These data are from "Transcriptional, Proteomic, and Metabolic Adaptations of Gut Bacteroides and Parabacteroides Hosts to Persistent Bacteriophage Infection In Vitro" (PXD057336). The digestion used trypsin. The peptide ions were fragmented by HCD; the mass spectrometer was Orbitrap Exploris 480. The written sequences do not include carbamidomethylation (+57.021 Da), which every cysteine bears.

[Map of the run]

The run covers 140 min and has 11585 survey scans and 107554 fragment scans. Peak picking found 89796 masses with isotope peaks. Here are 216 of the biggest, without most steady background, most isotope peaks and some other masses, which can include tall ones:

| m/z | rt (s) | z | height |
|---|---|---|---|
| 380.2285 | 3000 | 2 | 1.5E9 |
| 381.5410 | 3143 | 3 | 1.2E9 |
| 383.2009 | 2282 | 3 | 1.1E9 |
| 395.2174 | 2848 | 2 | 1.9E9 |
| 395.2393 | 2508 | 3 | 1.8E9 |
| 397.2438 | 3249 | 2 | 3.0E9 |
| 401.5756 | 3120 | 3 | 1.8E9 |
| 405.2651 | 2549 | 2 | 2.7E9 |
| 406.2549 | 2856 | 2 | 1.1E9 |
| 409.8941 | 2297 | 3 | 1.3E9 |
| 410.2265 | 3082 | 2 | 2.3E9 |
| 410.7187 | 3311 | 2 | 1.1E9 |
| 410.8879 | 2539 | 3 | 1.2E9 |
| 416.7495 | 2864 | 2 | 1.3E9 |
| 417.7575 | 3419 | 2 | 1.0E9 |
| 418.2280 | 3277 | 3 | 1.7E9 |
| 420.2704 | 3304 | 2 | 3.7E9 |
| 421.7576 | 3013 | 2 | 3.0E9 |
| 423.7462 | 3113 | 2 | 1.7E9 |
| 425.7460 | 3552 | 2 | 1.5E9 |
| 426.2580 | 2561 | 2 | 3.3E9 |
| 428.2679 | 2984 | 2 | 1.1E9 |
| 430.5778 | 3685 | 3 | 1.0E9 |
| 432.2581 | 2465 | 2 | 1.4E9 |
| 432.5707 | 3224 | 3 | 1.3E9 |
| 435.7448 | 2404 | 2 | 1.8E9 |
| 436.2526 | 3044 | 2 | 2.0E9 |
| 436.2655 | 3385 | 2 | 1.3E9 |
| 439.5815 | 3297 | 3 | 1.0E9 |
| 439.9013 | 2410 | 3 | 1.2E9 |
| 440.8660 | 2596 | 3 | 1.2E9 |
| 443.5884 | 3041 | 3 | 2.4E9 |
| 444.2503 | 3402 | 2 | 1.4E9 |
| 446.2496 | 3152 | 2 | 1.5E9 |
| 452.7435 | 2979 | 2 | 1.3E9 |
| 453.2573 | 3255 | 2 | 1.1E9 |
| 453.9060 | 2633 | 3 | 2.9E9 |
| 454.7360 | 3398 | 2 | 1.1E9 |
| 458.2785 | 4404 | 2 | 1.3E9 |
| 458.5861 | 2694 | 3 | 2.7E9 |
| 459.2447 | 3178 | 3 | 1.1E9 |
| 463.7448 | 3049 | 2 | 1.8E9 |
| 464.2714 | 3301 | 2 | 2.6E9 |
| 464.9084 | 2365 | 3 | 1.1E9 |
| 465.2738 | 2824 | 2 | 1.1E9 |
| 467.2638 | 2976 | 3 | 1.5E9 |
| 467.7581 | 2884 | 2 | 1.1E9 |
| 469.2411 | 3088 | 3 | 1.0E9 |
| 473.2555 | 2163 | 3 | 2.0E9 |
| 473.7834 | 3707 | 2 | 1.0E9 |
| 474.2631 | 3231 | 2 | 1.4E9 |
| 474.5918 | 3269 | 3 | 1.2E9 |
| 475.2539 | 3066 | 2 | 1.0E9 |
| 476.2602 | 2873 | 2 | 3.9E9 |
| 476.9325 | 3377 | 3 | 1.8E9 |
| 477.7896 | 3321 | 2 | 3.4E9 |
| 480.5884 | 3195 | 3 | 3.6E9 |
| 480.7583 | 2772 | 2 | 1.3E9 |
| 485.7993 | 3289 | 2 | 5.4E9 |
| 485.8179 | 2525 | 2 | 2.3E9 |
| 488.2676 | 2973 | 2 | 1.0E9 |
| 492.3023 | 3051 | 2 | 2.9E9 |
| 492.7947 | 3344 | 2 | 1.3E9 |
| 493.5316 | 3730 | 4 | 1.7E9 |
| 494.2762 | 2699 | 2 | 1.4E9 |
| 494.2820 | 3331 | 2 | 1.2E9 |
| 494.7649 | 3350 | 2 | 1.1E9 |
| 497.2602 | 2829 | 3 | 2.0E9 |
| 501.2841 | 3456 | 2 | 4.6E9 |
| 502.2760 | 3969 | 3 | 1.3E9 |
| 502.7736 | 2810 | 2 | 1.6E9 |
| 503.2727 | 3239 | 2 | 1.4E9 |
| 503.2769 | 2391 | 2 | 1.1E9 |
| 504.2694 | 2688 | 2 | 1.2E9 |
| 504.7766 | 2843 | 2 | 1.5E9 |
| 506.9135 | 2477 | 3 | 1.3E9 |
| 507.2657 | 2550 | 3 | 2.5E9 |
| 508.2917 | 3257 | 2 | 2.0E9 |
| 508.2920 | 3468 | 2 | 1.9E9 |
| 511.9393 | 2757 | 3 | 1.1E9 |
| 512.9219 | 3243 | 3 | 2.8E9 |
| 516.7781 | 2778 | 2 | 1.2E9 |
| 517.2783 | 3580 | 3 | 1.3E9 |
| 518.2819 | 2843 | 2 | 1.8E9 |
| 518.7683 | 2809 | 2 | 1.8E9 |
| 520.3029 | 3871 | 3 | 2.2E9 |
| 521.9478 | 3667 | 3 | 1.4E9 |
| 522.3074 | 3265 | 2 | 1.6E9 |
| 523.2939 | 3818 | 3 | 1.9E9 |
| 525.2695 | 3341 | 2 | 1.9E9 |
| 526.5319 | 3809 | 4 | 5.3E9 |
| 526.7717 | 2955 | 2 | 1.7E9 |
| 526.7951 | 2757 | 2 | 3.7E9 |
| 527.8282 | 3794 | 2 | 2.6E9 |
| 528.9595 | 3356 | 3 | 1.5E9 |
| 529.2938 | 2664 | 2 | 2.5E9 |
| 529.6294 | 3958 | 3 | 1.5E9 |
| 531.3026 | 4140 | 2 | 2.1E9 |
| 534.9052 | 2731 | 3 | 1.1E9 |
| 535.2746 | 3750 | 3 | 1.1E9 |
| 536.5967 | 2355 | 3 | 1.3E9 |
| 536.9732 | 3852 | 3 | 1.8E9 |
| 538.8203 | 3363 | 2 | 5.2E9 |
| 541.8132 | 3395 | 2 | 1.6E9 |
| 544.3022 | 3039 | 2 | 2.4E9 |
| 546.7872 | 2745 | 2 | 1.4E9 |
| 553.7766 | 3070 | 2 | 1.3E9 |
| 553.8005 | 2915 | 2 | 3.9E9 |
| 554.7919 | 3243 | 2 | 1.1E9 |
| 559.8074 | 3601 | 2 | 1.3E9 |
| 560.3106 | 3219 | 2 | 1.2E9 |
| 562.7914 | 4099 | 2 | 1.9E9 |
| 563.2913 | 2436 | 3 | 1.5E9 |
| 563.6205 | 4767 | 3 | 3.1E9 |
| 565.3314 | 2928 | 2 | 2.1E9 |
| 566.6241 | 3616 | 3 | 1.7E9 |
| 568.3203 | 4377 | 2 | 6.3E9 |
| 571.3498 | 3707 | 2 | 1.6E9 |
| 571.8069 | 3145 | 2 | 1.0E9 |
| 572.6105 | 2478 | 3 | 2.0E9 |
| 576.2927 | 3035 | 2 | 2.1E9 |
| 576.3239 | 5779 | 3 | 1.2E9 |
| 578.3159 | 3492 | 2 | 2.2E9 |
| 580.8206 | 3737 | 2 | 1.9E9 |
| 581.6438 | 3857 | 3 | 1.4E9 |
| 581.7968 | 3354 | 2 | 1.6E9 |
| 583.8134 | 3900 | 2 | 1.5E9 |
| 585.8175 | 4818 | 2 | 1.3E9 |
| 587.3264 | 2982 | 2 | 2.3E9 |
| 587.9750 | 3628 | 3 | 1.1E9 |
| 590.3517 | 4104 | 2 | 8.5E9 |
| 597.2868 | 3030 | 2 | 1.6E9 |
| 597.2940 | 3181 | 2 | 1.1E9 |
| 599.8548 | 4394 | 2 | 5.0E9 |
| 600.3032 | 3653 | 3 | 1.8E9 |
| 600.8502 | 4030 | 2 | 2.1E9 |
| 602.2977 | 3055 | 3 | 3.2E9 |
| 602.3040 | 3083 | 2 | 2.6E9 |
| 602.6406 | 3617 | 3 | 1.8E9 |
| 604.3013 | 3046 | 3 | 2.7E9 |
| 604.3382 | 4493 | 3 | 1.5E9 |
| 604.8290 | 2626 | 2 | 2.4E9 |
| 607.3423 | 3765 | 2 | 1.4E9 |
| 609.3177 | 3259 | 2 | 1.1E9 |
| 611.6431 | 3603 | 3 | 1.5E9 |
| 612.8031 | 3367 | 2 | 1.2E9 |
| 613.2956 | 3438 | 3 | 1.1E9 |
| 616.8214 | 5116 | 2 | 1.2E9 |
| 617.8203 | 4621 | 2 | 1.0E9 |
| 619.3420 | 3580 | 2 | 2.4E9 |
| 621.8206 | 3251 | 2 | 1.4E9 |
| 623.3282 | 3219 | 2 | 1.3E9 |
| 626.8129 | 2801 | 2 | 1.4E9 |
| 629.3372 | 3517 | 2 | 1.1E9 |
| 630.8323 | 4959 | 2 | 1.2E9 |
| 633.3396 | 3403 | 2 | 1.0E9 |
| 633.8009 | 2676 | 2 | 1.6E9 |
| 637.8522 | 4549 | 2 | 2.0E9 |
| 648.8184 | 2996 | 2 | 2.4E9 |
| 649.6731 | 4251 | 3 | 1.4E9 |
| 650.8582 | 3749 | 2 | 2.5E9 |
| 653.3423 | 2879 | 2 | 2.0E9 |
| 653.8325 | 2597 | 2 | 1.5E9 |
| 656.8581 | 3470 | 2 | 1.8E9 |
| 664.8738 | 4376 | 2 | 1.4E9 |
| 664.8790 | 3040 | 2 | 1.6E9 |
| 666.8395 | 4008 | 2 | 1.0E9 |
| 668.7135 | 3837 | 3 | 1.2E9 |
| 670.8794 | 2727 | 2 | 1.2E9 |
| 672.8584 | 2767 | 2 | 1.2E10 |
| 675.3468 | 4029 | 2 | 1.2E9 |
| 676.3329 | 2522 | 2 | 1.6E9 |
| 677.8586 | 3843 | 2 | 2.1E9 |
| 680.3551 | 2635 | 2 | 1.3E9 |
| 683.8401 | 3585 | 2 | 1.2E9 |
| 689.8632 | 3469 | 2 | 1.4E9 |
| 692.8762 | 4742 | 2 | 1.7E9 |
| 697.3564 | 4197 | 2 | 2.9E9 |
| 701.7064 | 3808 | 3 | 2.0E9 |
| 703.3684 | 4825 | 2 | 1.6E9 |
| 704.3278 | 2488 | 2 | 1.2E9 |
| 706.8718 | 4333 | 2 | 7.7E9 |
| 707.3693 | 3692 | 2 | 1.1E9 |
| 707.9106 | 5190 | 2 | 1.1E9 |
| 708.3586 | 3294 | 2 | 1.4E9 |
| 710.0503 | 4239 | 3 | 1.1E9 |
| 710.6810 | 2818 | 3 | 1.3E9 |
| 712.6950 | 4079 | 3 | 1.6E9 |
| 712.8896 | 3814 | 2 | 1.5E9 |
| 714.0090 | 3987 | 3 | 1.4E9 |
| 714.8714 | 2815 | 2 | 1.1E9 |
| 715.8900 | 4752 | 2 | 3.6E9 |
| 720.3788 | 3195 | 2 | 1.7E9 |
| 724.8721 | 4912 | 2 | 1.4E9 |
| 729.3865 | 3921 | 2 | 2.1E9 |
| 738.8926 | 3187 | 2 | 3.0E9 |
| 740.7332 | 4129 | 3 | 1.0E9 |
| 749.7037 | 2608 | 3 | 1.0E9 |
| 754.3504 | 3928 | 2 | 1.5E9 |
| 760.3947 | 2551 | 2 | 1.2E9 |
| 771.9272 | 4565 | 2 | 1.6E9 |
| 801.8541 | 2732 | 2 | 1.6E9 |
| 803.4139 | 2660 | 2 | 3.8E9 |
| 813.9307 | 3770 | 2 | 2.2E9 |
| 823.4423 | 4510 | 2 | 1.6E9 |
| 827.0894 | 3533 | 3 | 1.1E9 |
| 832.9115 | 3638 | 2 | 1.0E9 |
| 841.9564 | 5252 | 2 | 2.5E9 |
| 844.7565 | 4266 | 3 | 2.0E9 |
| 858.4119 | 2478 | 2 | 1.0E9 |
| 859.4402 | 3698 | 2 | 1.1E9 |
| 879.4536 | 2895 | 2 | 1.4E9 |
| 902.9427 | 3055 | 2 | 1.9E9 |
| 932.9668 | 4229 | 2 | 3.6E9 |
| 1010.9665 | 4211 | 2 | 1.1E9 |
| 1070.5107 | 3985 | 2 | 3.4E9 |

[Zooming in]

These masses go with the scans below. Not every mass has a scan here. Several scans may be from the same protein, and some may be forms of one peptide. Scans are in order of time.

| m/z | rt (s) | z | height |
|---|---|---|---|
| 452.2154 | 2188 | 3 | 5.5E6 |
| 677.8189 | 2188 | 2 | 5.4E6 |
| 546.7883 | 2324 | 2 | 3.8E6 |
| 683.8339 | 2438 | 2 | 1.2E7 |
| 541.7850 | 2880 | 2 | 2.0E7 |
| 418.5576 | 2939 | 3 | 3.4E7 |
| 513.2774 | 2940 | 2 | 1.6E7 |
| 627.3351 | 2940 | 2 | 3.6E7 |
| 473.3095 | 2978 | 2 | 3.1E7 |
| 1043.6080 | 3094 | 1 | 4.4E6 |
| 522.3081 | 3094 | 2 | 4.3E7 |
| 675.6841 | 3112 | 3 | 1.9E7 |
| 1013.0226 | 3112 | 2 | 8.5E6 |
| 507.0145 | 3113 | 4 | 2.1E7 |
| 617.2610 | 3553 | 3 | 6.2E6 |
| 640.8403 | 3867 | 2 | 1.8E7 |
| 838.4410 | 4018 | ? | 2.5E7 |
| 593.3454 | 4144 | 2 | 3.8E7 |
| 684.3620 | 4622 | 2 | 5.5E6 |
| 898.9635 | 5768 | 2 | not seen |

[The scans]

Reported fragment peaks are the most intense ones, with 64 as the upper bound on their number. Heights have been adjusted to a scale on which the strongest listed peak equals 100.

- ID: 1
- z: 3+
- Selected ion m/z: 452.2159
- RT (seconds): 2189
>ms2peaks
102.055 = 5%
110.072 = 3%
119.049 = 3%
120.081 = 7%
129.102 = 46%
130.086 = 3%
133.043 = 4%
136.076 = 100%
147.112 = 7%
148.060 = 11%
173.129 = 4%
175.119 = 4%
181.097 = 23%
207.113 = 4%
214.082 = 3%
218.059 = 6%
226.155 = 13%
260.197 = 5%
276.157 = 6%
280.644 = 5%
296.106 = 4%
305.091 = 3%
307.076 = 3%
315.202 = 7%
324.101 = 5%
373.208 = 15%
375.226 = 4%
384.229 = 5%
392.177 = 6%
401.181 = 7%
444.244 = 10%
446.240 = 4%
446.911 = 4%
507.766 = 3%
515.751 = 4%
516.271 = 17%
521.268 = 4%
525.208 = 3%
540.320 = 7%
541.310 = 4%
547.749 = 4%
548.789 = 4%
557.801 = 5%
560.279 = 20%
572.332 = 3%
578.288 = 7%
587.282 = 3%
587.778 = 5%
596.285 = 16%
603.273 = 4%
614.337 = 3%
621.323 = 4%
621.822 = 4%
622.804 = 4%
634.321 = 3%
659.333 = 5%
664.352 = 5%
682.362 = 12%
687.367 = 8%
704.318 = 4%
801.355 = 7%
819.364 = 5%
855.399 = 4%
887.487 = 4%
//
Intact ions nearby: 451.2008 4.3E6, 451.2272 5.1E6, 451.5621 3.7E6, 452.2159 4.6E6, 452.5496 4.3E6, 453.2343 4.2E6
ID: YCGSSLDKAPKE
Match confidence: confident
Assignments: Imm-E = 102.055 | Imm-C(cam) = 133.043 | Imm-Y = 136.076 | y_1 = 148.060 | y_2 = 276.157 | a_2 = 296.106 | internal CGS = 305.091 | b_2 = 324.101 | y_3 = 373.208 | y_4 = 444.244 | y_10(2+) = 516.271 | y_11-H2O(2+) = 587.282 | y_11-NH3(2+) = 587.778 | y_11(2+) = 596.285 | y_6 = 687.367 | y_8 = 887.487

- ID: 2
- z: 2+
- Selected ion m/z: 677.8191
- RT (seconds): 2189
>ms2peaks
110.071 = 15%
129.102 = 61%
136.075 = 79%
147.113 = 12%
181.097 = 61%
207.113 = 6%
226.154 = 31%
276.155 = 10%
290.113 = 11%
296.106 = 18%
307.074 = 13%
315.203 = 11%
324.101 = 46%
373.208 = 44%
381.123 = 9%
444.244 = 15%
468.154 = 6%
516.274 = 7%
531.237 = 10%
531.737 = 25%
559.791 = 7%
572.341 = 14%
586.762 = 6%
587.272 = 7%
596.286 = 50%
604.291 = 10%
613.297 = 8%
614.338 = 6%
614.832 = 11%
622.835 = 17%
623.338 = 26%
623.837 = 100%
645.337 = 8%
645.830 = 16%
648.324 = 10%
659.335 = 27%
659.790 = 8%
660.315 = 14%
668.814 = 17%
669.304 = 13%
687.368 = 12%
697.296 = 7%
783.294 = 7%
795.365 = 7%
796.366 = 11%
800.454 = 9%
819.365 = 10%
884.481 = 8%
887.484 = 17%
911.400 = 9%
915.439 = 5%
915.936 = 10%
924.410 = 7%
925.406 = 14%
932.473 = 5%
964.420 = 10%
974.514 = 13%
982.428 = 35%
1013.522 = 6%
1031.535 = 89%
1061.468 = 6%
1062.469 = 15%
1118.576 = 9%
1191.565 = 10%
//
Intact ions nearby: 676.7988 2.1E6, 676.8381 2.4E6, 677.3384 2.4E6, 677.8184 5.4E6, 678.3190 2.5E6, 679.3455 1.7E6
Same neutral mass as scan 1, at another charge and at about the same time. Shared peaks include scan 1's b_2, y_2, y_3, y_4, y_6, y_8, y_10(2+) and y_11(2+).
ID: YCGSSLDKAPKE
Match confidence: confident
Assignments: Imm-Y = 136.075 | internal PK = 226.154 | y_2 = 276.155 | a_2 = 296.106 | b_2 = 324.101 | y_3 = 373.208 | b_3 = 381.123 | y_4 = 444.244 | b_4 = 468.154 | y_10(2+) = 516.274 | b_10-H2O(2+) = 531.237 | y_5 = 572.341 | y_11(2+) = 596.286 | b_11(2+) = 604.291 | precursor-H2O(2+) = 668.814 | precursor-NH3(2+) = 669.304 | y_6 = 687.368 | b_7 = 783.294 | y_7 = 800.454 | y_8 = 887.484 | b_8 = 911.400 | b_9-H2O = 964.420 | y_9 = 974.514 | b_9 = 982.428 | y_10-H2O = 1013.522 | y_10 = 1031.535 | b_10-H2O = 1061.468 | y_11 = 1191.565

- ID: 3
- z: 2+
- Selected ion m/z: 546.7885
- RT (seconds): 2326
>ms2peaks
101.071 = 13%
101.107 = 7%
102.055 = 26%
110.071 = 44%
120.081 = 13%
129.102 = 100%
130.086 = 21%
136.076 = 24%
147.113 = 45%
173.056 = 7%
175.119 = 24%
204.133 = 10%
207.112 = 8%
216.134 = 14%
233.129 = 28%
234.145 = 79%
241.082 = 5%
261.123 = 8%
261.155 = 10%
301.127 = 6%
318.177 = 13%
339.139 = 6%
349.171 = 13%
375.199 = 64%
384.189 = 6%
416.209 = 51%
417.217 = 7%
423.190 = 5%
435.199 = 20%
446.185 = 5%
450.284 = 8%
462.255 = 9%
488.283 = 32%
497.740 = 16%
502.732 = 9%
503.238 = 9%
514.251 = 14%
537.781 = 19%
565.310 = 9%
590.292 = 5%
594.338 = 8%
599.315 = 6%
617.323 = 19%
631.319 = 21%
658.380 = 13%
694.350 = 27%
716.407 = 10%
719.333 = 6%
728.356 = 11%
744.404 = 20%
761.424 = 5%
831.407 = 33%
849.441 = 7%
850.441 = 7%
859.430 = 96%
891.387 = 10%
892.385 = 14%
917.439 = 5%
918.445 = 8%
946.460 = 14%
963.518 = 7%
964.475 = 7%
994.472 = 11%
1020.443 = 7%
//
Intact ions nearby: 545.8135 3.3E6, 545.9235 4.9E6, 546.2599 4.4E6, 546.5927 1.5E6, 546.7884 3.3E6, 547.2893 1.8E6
ID: YRDPVIDSK
Match confidence: confident
Assignments: Imm-K = 101.107 | y_1-H2O = 129.102 | y_1-NH3 = 130.086 | Imm-Y = 136.076 | y_1 = 147.113 | y_2-H2O = 216.134 | y_2 = 234.145 | y_3 = 349.171 | b_3 = 435.199 | y_4 = 462.255 | precursor-H2O(2+) = 537.781 | b_5 = 631.319 | y_6 = 658.380 | a_6 = 716.407 | b_6 = 744.404 | b_7 = 859.430 | b_8 = 946.460
Looks chimeric with: KTWSSEGDQEIGGGGK/3 at m/z 545.92, with y_2 = 204.133 | y_3 = 261.155 | y_4 = 318.177 | y_5 = 375.199 | y_6 = 488.283 | b_5 = 590.292 | y_7 = 617.323 | b_6 = 719.333 | b_8 = 891.387

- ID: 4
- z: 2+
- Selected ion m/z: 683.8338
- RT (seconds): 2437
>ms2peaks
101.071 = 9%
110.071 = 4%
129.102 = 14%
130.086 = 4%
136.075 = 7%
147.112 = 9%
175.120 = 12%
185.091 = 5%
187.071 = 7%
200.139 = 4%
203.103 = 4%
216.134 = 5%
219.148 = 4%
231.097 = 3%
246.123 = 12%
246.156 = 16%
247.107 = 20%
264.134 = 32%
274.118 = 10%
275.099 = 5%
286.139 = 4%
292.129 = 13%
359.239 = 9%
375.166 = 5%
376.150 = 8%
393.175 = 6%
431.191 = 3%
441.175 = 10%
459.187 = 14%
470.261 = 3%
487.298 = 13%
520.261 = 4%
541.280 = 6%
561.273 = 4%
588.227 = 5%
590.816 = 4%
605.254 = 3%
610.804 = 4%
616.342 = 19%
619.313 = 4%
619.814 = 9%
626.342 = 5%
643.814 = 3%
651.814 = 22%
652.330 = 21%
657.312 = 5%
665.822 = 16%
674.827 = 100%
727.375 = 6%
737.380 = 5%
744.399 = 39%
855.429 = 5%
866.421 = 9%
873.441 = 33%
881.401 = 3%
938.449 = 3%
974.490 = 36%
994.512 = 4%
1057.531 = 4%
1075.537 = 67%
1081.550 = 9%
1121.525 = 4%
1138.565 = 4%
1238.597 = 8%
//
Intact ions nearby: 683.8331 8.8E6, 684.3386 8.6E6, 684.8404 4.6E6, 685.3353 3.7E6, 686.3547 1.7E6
ID: QYTTEQEQIAR
Match confidence: confident
Assignments: a_1 = 101.071 | Imm-Y = 136.075 | y_1 = 175.120 | internal TT-H2O = 185.091 | internal TT = 203.103 | internal TE = 231.097 | y_2 = 246.156 | a_2 = 264.134 | b_2-H2O = 274.118 | b_2-NH3 = 275.099 | b_2 = 292.129 | y_3 = 359.239 | b_3-H2O = 375.166 | b_3-NH3 = 376.150 | b_3 = 393.175 | y_4 = 487.298 | b_5-H2O = 605.254 | y_10-H2O(2+) = 610.804 | y_5 = 616.342 | precursor-H2O(2+) = 674.827 | y_6-NH3 = 727.375 | y_6 = 744.399 | y_7-H2O = 855.429 | y_7 = 873.441 | y_8 = 974.490 | y_9-H2O = 1057.531 | y_9 = 1075.537 | y_10 = 1238.597
Looks chimeric with: DAVSKEAYEQVK/2 at m/z 683.84, with y_1 = 147.112 | b_2 = 187.071 | b_3 = 286.139 | y_6 = 737.380 | y_7 = 866.421 | y_9 = 1081.550

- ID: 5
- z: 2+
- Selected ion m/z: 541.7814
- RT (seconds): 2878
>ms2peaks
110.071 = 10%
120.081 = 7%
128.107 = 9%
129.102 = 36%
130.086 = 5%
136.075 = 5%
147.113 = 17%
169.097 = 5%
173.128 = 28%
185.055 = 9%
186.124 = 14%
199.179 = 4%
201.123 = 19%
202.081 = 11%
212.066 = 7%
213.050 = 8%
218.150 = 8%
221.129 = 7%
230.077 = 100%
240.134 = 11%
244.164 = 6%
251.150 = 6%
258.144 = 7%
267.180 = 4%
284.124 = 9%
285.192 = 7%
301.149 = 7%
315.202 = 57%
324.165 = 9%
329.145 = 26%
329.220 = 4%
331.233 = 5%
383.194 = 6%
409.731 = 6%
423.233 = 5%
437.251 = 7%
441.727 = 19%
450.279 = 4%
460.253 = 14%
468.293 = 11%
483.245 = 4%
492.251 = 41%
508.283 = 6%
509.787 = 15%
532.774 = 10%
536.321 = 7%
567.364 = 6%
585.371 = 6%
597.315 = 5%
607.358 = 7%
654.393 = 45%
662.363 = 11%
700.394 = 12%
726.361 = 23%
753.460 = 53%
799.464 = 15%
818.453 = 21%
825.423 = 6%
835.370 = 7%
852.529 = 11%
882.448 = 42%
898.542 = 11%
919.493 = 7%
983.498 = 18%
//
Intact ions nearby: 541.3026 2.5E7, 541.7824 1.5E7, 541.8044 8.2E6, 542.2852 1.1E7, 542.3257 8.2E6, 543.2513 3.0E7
ID: none found
Some peaks fit a peptide that may have been co-isolated: DNVVSVHLAK/2 at m/z 541.30, with y_1 = 147.113 | y_2 = 218.150 | b_2 = 230.077 | b_3 = 329.145 | y_3 = 331.233 | y_4 = 468.293 | y_5 = 567.364 | y_6 = 654.393 | y_7 = 753.460 | y_8 = 852.529

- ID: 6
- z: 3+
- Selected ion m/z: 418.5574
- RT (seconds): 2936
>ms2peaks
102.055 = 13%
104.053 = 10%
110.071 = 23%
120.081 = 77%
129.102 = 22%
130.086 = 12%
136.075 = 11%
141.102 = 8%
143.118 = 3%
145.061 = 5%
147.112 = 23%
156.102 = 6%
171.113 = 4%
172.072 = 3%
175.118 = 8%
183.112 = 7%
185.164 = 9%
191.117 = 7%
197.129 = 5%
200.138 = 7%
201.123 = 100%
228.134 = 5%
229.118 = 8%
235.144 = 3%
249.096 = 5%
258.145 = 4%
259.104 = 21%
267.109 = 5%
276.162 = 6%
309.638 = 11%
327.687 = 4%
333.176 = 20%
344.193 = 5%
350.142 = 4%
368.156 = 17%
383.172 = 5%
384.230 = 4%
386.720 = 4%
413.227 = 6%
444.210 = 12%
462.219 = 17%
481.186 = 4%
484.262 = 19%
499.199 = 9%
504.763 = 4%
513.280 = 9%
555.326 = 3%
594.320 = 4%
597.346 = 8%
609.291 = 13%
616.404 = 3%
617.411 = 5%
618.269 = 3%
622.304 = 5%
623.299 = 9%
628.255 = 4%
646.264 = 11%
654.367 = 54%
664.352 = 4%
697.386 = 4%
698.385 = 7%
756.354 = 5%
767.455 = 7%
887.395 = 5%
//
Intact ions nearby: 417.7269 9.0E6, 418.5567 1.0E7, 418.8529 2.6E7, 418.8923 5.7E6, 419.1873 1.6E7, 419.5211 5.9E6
ID: DISGNIGIAHTR
Match confidence: confident
Assignments: Imm-H = 110.071 | y_1 = 175.118 | a_2 = 201.123 | b_2 = 229.118 | internal ISG = 258.145 | internal SGN = 259.104 | y_2 = 276.162 | y_6(2+) = 327.687 | y_7(2+) = 384.230 | y_3 = 413.227 | y_4 = 484.262 | y_10-NH3(2+) = 504.763 | y_10(2+) = 513.280 | y_5 = 597.346 | y_6 = 654.367 | y_7 = 767.455
Looks chimeric with: TEHMFFEGEK/3 at m/z 418.85, with y_1 = 147.112 | y_3 = 333.176 | b_3 = 368.156 | y_4 = 462.219 | b_4 = 499.199 | y_5 = 609.291 | b_5 = 646.264 | y_6 = 756.354 | y_7 = 887.395

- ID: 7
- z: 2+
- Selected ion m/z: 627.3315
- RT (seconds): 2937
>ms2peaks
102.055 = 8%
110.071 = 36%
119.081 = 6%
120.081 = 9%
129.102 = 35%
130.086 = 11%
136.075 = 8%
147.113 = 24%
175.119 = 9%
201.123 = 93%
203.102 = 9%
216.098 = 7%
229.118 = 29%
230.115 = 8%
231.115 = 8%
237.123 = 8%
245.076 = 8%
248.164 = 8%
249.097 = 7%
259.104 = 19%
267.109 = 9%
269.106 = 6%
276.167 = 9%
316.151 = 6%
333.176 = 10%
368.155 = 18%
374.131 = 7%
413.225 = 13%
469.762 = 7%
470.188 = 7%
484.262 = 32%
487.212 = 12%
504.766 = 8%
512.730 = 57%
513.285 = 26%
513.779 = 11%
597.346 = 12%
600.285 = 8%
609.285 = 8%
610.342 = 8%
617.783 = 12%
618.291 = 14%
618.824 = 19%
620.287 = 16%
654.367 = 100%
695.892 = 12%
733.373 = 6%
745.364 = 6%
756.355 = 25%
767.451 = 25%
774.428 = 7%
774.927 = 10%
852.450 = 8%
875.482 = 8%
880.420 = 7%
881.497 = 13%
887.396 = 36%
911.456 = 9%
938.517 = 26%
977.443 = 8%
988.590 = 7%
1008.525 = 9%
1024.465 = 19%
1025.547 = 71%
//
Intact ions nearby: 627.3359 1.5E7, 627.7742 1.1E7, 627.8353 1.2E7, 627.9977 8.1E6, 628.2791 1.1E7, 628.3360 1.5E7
The same neutral mass as scan 6, in a different charge state and at about the same time. Recurring here: scan 6's b_2, y_1, y_2, y_3, y_4, y_5, y_6 and y_7.
ID: DISGNIGIAHTR
Match confidence: confident
Assignments: Imm-H = 110.071 | y_1 = 175.119 | a_2 = 201.123 | b_2 = 229.118 | internal SGN = 259.104 | y_2 = 276.167 | b_3 = 316.151 | y_3 = 413.225 | y_9(2+) = 469.762 | b_5-NH3 = 470.188 | y_4 = 484.262 | b_5 = 487.212 | y_10-NH3(2+) = 504.766 | y_5 = 597.346 | precursor-NH3(2+) = 618.824 | y_6 = 654.367 | y_7 = 767.451 | y_8 = 881.497 | y_9 = 938.517 | y_10-NH3 = 1008.525 | y_10 = 1025.547
Looks chimeric with: TEHMFFEGEK/2 at m/z 627.77, with y_1 = 147.113 | y_3 = 333.176 | b_3 = 368.155 | y_5 = 609.285 | y_6 = 756.355 | y_7 = 887.396

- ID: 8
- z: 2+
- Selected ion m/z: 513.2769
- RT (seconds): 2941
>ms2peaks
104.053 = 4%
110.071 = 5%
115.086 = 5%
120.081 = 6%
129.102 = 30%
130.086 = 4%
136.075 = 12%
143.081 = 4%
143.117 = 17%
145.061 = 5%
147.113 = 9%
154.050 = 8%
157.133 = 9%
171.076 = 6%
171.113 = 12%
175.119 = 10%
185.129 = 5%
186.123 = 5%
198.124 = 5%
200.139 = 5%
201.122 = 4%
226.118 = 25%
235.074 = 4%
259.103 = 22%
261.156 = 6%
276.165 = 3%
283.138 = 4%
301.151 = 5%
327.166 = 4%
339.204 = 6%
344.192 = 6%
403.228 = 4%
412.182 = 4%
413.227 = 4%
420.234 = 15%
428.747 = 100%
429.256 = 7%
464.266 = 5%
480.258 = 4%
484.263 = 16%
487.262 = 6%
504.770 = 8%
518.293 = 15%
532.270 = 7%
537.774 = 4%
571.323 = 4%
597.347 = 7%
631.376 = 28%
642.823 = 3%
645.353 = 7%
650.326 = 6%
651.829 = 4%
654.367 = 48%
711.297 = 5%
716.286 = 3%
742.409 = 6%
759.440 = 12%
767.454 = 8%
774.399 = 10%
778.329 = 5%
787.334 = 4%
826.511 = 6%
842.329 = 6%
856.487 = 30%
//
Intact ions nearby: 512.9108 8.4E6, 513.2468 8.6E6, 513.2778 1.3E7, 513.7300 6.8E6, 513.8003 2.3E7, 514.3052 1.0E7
Compared with scan 7, this peptide measures about 228.11 Da lighter. The two peak together, so the shorter may have broken off the longer in the ion source. Shared peaks include that scan's y_1, y_2, y_3, y_4, y_5, y_6 and y_7. Shifted by that mass: scan 7's b_5 to 259.103 (b_3 here).
ID: SGNIGIAHTR
Match confidence: confident
Assignments: Imm-H = 110.071 | b_2 = 145.061 | y_1 = 175.119 | b_3 = 259.103 | y_2 = 276.165 | b_5-NH3 = 412.182 | y_3 = 413.227 | y_4 = 484.263 | y_5 = 597.347 | y_6 = 654.367 | y_7 = 767.454

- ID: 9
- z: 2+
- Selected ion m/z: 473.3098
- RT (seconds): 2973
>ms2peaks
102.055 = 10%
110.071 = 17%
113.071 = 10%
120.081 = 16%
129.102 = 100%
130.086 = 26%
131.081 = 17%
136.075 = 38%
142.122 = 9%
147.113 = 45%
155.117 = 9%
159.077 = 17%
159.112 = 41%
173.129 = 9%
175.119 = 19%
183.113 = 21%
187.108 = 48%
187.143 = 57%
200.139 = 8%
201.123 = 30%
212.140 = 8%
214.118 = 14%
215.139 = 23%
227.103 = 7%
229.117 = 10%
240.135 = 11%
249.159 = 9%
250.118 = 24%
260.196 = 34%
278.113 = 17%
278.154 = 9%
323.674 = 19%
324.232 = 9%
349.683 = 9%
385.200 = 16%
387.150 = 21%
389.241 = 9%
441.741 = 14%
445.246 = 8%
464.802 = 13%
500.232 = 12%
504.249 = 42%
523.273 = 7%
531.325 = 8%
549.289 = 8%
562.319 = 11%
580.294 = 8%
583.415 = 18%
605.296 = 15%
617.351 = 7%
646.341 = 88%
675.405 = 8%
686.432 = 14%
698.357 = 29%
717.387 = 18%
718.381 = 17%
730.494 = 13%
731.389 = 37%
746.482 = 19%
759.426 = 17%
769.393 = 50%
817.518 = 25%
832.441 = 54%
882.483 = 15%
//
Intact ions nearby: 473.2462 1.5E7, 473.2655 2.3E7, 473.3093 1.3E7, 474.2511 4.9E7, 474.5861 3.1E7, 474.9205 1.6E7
ID: KAYPILIK
Match confidence: confident
Assignments: y_1-H2O = 129.102 | y_1-NH3 = 130.086 | Imm-Y = 136.075 | y_1 = 147.113 | b_2-NH3 = 183.113 | b_2 = 200.139 | y_2 = 260.196 | precursor-NH3(2+) = 464.802 | y_5 = 583.415 | y_6 = 746.482 | y_7 = 817.518

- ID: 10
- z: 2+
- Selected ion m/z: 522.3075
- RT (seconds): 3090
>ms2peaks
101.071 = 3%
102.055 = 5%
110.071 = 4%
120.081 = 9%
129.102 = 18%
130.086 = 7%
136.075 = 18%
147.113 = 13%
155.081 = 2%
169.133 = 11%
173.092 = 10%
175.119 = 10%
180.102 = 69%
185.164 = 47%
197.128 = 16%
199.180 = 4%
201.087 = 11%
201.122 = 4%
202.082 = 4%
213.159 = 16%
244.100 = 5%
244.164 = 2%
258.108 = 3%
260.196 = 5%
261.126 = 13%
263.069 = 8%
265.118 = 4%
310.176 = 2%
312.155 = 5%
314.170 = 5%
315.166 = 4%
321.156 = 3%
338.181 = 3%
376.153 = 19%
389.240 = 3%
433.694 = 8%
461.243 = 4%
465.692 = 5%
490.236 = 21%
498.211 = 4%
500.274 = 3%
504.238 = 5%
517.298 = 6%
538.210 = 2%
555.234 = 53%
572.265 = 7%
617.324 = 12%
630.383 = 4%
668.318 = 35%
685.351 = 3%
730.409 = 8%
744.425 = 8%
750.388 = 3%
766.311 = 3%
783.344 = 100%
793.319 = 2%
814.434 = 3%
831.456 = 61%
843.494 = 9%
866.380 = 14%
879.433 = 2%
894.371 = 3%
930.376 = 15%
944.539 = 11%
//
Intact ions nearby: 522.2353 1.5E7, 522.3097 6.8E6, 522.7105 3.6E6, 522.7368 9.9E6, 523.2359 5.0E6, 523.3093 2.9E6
ID: VLSNIQEIK
Match confidence: confident
Assignments: Imm-Q = 101.071 | Imm-E = 102.055 | y_1-H2O = 129.102 | y_1-NH3 = 130.086 | y_1 = 147.113 | a_2 = 185.164 | b_2 = 213.159 | y_2 = 260.196 | internal LSN = 315.166 | y_3 = 389.240 | y_4-NH3 = 500.274 | y_4 = 517.298 | y_5 = 630.383 | y_6 = 744.425 | y_7-NH3 = 814.434 | y_7 = 831.456 | y_8 = 944.539
Looks chimeric with: LM[Oxidation]DIGCYR/2 at m/z 522.24, with y_1 = 175.119 | b_2 = 261.126 | y_2 = 338.181 | b_3 = 376.153 | y_3 = 498.211 | y_4 = 555.234 | y_5 = 668.318 | y_6 = 783.344 | y_7 = 930.376

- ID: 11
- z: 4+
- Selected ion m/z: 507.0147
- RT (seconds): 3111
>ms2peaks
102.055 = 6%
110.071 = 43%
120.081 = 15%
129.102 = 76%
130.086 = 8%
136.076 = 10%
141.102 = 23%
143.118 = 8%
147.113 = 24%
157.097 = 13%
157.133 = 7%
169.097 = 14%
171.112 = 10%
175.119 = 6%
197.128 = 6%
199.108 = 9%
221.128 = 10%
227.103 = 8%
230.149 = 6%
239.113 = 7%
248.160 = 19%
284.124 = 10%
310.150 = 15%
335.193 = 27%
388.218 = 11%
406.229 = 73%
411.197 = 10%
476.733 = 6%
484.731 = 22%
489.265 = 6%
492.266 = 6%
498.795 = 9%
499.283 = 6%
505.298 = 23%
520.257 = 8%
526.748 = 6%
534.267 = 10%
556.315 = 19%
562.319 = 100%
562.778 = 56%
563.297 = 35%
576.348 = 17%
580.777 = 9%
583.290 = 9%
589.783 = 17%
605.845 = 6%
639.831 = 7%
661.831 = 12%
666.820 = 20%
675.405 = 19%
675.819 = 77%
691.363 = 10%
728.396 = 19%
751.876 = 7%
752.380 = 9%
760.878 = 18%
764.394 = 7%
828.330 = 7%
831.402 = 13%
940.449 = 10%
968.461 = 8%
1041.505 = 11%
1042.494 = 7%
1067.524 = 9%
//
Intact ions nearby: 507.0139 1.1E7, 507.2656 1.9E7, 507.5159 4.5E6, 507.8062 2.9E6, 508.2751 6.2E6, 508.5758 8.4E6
ID: ATHTGSYIHVGPEIGVASTK
Match confidence: confident
Assignments: Imm-E = 102.055 | Imm-H = 110.071 | y_1-H2O = 129.102 | y_1-NH3 = 130.086 | Imm-Y = 136.076 | internal IG-CO = 143.118 | y_1 = 147.113 | internal VG = 157.097 | internal IG = 171.112 | internal PE-CO = 199.108 | internal PE = 227.103 | y_2-H2O = 230.149 | internal TH = 239.113 | y_2 = 248.160 | internal GPE = 284.124 | b_3 = 310.150 | y_3 = 335.193 | y_4-H2O = 388.218 | y_4 = 406.229 | b_4 = 411.197 | b_9(2+) = 484.731 | y_5 = 505.298 | b_10(2+) = 534.267 | y_6 = 562.319 | b_11(2+) = 562.778 | b_13-H2O(2+) = 666.820 | y_7 = 675.405 | b_13(2+) = 675.819 | b_15-H2O(2+) = 751.876 | b_15-H2O(2+)+i = 752.380 | b_15(2+) = 760.878 | b_8 = 831.402 | b_9 = 968.461 | b_10 = 1067.524

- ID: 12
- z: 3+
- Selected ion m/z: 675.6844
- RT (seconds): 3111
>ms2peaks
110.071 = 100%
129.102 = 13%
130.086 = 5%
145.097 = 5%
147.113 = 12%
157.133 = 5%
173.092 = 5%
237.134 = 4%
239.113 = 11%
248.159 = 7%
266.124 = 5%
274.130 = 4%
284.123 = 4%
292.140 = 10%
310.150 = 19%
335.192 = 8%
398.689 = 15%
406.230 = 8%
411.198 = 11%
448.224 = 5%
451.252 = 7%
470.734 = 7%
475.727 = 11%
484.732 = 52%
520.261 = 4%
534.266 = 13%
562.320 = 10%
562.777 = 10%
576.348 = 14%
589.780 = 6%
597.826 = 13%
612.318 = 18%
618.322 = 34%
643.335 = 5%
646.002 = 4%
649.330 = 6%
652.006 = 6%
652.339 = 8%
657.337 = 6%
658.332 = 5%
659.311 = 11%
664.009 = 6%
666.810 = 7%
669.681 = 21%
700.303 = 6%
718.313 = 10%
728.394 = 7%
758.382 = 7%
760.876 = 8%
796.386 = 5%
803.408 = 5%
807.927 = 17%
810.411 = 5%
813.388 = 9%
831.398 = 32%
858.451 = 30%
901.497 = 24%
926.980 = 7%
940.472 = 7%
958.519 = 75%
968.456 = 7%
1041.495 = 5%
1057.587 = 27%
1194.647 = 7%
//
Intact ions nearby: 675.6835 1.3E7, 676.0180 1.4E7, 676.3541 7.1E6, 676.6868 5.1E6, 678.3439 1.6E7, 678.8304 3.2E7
The same neutral mass as scan 11, in a different charge state and at about the same time. The peaks in common include that scan's b_10(2+), b_11(2+), b_15(2+), y_1, y_2, y_3, y_4 and y_6.
ID: ATHTGSYIHVGPEIGVASTK
Match confidence: confident
Assignments: Imm-H = 110.071 | y_1-H2O = 129.102 | y_1-NH3 = 130.086 | a_2 = 145.097 | y_1 = 147.113 | b_2 = 173.092 | internal HV = 237.134 | internal TH = 239.113 | y_2 = 248.159 | internal GPE = 284.123 | b_3-H2O = 292.140 | b_3 = 310.150 | y_3 = 335.192 | y_4 = 406.230 | b_4 = 411.198 | y_9(2+) = 451.252 | b_9-H2O(2+) = 475.727 | b_9(2+) = 484.732 | b_10(2+) = 534.266 | y_6 = 562.320 | b_11(2+) = 562.777 | y_12(2+) = 597.826 | y_18(3+) = 618.322 | y_19(3+) = 652.006 | y_19(3+)+i = 652.339 | precursor-H2O(3+) = 669.681 | b_7-H2O = 700.303 | b_7 = 718.313 | b_15(2+) = 760.876 | a_8 = 803.408 | y_16(2+) = 807.927 | b_16(2+) = 810.411 | b_8-H2O = 813.388 | b_8 = 831.398 | y_17(2+) = 858.451 | y_9 = 901.497 | y_18(2+) = 926.980 | y_10 = 958.519 | b_9 = 968.456 | y_11 = 1057.587 | y_12 = 1194.647

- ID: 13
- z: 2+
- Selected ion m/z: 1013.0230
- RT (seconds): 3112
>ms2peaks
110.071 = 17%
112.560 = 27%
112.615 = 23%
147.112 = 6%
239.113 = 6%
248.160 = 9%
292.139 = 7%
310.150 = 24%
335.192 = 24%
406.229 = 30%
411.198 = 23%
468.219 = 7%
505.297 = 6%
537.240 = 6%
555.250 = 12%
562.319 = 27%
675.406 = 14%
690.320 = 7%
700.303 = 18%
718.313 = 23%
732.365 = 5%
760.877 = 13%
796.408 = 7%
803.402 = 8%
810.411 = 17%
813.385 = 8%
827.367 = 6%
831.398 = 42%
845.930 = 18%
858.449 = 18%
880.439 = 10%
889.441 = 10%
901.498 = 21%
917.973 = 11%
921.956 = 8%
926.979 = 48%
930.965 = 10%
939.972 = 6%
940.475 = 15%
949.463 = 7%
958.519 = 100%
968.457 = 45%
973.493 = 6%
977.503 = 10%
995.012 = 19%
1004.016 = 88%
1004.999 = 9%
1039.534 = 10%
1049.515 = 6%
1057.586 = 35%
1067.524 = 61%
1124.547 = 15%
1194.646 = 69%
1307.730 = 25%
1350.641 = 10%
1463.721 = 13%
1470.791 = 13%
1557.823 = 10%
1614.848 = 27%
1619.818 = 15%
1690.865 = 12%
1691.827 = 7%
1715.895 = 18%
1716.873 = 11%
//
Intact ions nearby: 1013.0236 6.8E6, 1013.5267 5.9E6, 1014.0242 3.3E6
Same neutral mass as scan 12, at another charge and at about the same time. Shared peaks include that scan's y_4, y_6, y_9, y_10, y_11, y_12, y_17(2+) and y_18(2+).
ID: ATHTGSYIHVGPEIGVASTK
Match confidence: confident
Assignments: Imm-H = 110.071 | y_1 = 147.112 | internal TH = 239.113 | y_2 = 248.160 | b_3-H2O = 292.139 | b_3 = 310.150 | y_3 = 335.192 | y_4 = 406.229 | b_4 = 411.198 | b_5 = 468.219 | y_5 = 505.297 | b_6-H2O = 537.240 | b_6 = 555.250 | y_6 = 562.319 | y_7 = 675.406 | a_7 = 690.320 | b_7-H2O = 700.303 | b_7 = 718.313 | b_14(2+) = 732.365 | b_15(2+) = 760.877 | a_8 = 803.402 | b_16(2+) = 810.411 | b_8-H2O = 813.385 | b_8 = 831.398 | b_17(2+) = 845.930 | y_17(2+) = 858.449 | b_18-H2O(2+) = 880.439 | b_18(2+) = 889.441 | y_9 = 901.498 | y_18-H2O(2+) = 917.973 | y_18(2+) = 926.979 | b_19-H2O(2+) = 930.965 | b_19(2+) = 939.972 | y_10 = 958.519 | b_9 = 968.457 | y_19(2+) = 977.503 | precursor-H2O(2+) = 1004.016 | a_10 = 1039.534 | b_10-H2O = 1049.515 | y_11 = 1057.586 | b_10 = 1067.524 | b_11 = 1124.547 | y_12 = 1194.646 | y_13 = 1307.730 | b_13 = 1350.641 | b_14 = 1463.721 | y_14 = 1470.791 | y_15 = 1557.823 | y_16 = 1614.848 | b_16 = 1619.818 | b_17 = 1690.865 | y_17 = 1715.895

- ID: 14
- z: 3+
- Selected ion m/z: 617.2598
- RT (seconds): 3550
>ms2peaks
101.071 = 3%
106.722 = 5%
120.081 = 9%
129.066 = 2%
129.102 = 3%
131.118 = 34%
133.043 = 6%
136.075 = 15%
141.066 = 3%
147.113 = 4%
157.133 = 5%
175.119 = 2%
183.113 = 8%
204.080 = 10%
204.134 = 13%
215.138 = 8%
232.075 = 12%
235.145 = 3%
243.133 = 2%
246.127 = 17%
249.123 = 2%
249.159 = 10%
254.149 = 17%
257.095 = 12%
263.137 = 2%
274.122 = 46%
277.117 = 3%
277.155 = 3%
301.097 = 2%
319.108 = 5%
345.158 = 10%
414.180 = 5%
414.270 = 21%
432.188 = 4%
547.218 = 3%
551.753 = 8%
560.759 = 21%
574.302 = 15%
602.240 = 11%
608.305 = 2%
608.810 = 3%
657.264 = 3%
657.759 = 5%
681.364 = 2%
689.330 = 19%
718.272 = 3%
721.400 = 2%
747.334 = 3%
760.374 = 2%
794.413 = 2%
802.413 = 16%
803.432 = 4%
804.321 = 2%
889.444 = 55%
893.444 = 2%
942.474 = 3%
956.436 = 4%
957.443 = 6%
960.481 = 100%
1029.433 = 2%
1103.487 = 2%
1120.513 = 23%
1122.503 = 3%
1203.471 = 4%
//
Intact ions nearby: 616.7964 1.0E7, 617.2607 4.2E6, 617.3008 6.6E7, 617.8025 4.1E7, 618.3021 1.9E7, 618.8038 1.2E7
ID: EIFEQPDCIHDCMR
Match confidence: probable
Assignments: Imm-Q = 101.071 | Imm-F = 120.081 | Imm-C(cam) = 133.043 | y_1 = 175.119 | a_2 = 215.138 | b_2 = 243.133 | y_9(2+) = 602.240 | y_10-H2O(2+) = 657.264 | y_10-NH3(2+) = 657.759 | y_5 = 718.272 | y_12(2+) = 804.321 | y_9 = 1203.471
Looks chimeric with: ICASLDCPLGK/2 at m/z 617.30, with y_1 = 147.113 | y_2 = 204.134 | b_2 = 274.122 | b_3 = 345.158 | y_4 = 414.270 | b_4 = 432.188 | y_5 = 574.302 | y_6 = 689.330 | y_7 = 802.413 | y_8 = 889.444 | y_9 = 960.481 | y_10 = 1120.513

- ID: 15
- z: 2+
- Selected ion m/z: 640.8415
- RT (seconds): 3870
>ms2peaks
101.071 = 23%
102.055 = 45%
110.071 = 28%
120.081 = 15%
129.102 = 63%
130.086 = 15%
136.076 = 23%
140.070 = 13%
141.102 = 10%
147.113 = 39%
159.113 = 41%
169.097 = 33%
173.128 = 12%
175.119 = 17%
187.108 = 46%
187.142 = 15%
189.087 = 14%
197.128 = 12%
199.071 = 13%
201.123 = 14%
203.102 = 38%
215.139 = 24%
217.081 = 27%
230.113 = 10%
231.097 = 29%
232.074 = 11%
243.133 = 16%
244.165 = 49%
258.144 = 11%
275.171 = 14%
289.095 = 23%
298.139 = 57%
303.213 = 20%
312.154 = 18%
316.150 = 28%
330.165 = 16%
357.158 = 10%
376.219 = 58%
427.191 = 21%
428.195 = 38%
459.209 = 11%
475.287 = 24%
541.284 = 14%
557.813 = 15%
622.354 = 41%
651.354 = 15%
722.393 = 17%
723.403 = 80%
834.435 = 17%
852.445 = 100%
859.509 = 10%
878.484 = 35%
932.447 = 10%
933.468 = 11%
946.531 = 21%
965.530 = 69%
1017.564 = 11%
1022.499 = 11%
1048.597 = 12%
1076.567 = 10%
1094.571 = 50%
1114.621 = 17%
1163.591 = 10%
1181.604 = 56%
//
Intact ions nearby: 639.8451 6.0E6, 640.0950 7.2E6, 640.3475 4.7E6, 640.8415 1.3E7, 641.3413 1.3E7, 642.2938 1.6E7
ID: VSELETFVTQK
Match confidence: confident
Assignments: Imm-Q = 101.071 | Imm-E = 102.055 | Imm-F = 120.081 | y_1-H2O = 129.102 | y_1-NH3 = 130.086 | y_1 = 147.113 | a_2 = 159.113 | b_2-H2O = 169.097 | internal VT-CO = 173.128 | b_2 = 187.108 | internal SE-CO = 189.087 | internal SE-H2O = 199.071 | internal VT = 201.123 | internal ET-CO = 203.102 | internal EL-CO = 215.139 | internal SE = 217.081 | internal TQ = 230.113 | internal ET = 231.097 | internal EL = 243.133 | y_2-NH3 = 258.144 | y_2 = 275.171 | b_3-H2O = 298.139 | internal SEL-H2O = 312.154 | b_3 = 316.150 | internal SEL = 330.165 | y_3 = 376.219 | internal SELE = 459.209 | y_4 = 475.287 | y_5 = 622.354 | y_6 = 723.403 | y_7-H2O = 834.435 | y_7 = 852.445 | y_8 = 965.530 | y_9-H2O = 1076.567 | y_9 = 1094.571 | y_10-H2O = 1163.591 | y_10 = 1181.604

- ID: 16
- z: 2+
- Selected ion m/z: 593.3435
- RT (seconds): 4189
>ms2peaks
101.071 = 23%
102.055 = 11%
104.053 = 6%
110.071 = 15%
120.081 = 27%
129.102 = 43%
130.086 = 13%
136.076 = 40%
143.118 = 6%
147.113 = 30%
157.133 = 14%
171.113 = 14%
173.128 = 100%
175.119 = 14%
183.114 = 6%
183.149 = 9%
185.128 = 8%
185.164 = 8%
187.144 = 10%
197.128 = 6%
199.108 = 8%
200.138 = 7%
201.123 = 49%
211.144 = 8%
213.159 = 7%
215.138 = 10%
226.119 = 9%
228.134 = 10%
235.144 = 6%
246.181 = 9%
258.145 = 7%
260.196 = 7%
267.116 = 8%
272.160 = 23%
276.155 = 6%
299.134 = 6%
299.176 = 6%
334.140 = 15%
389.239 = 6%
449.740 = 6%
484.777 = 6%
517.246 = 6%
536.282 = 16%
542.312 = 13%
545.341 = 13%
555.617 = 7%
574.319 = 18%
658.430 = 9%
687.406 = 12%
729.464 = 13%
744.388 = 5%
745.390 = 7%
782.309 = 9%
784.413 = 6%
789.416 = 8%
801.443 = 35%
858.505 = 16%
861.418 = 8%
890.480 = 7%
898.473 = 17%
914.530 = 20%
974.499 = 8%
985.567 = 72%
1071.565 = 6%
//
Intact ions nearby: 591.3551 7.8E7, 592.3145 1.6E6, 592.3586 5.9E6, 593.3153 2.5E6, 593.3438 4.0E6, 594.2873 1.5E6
ID: TVALNLGQLEK
Match confidence: confident
Assignments: Imm-Q = 101.071 | Imm-E = 102.055 | y_1-H2O = 129.102 | y_1-NH3 = 130.086 | internal VA-CO = 143.118 | y_1 = 147.113 | internal AL-CO = 157.133 | internal VA = 171.113 | a_2 = 173.128 | b_2-H2O = 183.114 | internal AL = 185.128 | internal LN-CO = 200.138 | b_2 = 201.123 | internal LN = 228.134 | y_2-H2O = 258.145 | b_3 = 272.160 | y_2 = 276.155 | y_3 = 389.239 | y_9-NH3(2+) = 484.777 | y_5 = 574.319 | y_6 = 687.406 | y_7-NH3 = 784.413 | y_7 = 801.443 | y_8 = 914.530 | y_9 = 985.567

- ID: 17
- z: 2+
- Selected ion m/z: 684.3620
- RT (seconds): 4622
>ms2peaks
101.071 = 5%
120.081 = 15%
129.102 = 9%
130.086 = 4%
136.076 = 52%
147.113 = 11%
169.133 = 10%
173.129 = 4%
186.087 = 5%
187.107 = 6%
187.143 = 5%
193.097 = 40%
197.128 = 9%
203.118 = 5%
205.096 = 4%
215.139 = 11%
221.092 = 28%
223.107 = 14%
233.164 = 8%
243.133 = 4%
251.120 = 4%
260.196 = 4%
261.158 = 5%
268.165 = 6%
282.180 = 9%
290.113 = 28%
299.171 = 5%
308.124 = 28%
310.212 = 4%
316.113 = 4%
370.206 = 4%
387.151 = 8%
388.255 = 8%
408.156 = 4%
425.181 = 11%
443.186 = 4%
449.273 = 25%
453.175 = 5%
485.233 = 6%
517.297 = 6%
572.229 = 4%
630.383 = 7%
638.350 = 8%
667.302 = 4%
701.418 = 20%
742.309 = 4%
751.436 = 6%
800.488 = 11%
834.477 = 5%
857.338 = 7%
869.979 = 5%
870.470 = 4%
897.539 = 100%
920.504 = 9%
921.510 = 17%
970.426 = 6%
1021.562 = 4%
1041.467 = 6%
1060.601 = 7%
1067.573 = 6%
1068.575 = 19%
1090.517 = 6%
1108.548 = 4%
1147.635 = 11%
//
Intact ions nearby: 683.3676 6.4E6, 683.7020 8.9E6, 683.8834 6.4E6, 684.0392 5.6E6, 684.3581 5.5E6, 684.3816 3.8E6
ID: GYSYPVALEGALK
Match confidence: confident
Assignments: y_1-H2O = 129.102 | y_1-NH3 = 130.086 | Imm-Y = 136.076 | y_1 = 147.113 | internal PV-CO = 169.133 | a_2 = 193.097 | internal PV = 197.128 | internal LE-CO = 215.139 | b_2 = 221.092 | internal LE = 243.133 | y_2 = 260.196 | internal PVA = 268.165 | b_3-H2O = 290.113 | b_3 = 308.124 | y_4 = 388.255 | y_9(2+) = 449.273 | b_4-H2O = 453.175 | y_5 = 517.297 | y_6 = 630.383 | b_6 = 667.302 | y_7 = 701.418 | y_8 = 800.488 | y_9 = 897.539 | y_10 = 1060.601 | b_11-H2O = 1090.517 | y_11 = 1147.635

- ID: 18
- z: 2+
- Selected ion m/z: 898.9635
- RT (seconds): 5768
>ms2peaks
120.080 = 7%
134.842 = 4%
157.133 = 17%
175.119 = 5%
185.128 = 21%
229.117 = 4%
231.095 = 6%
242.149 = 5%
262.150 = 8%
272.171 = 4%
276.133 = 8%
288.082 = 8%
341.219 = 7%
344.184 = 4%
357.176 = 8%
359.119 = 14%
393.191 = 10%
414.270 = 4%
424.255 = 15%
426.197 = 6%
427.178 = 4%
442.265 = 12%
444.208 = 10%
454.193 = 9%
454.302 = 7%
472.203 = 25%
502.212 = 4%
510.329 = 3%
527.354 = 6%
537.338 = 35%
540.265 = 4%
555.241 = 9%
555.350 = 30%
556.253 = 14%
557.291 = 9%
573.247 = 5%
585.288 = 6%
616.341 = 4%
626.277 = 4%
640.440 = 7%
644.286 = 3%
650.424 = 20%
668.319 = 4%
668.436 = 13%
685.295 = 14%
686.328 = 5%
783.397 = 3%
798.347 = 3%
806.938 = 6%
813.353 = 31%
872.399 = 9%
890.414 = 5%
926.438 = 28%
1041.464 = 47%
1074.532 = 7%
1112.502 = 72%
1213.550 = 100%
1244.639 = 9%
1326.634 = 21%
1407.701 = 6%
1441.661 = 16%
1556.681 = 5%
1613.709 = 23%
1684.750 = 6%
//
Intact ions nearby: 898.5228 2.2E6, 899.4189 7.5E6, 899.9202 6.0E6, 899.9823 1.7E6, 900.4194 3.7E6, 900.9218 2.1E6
ID: GAFIYGICNAIGSSIPR picked at isotope +1
Match confidence: likely
Assignments: Imm-F = 120.080 | y_1 = 175.119 | y_2 = 272.171 | b_3 = 276.133 | y_6 = 616.341 | y_10 = 1074.532 | y_12 = 1244.639 | y_13 = 1407.701

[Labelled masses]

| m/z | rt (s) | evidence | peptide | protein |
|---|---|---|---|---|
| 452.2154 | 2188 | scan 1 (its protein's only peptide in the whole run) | YCGSSLDKAPKE | Cyclic nucleotide-gated potassium channel (A0A6N2XFM6) (rests on one peptide) |
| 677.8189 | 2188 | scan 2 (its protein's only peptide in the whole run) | YCGSSLDKAPKE | Cyclic nucleotide-gated potassium channel (A0A6N2XFM6) (rests on one peptide) |
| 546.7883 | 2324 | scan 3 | YRDPVIDSK | glmS |
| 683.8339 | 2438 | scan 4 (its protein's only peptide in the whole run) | QYTTEQEQIAR | Transcriptional regulator, ArsR family (A0A139KPY9) (rests on one peptide) |
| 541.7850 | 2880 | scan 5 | unlabelled | - |
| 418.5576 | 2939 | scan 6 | DISGNIGIAHTR | glmS |
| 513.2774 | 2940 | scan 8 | SGNIGIAHTR | glmS |
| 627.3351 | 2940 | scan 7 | DISGNIGIAHTR | glmS |
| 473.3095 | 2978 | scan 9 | KAYPILIK | glmS |
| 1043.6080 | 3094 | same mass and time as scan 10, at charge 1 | VLSNIQEIK | glmS |
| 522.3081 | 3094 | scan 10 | VLSNIQEIK | glmS |
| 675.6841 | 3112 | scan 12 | ATHTGSYIHVGPEIGVASTK | glmS |
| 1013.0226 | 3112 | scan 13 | ATHTGSYIHVGPEIGVASTK | glmS |
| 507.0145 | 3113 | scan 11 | ATHTGSYIHVGPEIGVASTK | glmS |
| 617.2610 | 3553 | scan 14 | EIFEQPDCIHDCMR | glmS |
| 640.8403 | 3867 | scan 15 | VSELETFVTQK | glmS |
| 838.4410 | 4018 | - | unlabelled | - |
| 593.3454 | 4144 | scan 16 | TVALNLGQLEK | glmS |
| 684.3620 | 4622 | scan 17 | GYSYPVALEGALK | glmS |
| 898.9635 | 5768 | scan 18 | GAFIYGICNAIGSSIPR picked at isotope +1 (uncertain) | glmS, if the peptide is right |

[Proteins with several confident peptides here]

- Scans 3, 6, 7, 8, 9, 10, 11, 12, 13, 14, 15, 16 and 17: 10 peptides of Glutamine--fructose-6-phosphate aminotransferase [isomerizing] (glmS, A0A6N2UIN5, Bacteroides intestinalis). These scans cover residues 29-36, 69-91, 257-267, 277-290, 355-363, 406-425, 496-508 and 552-560 of its 631 residues. Scan 18 may belong here too.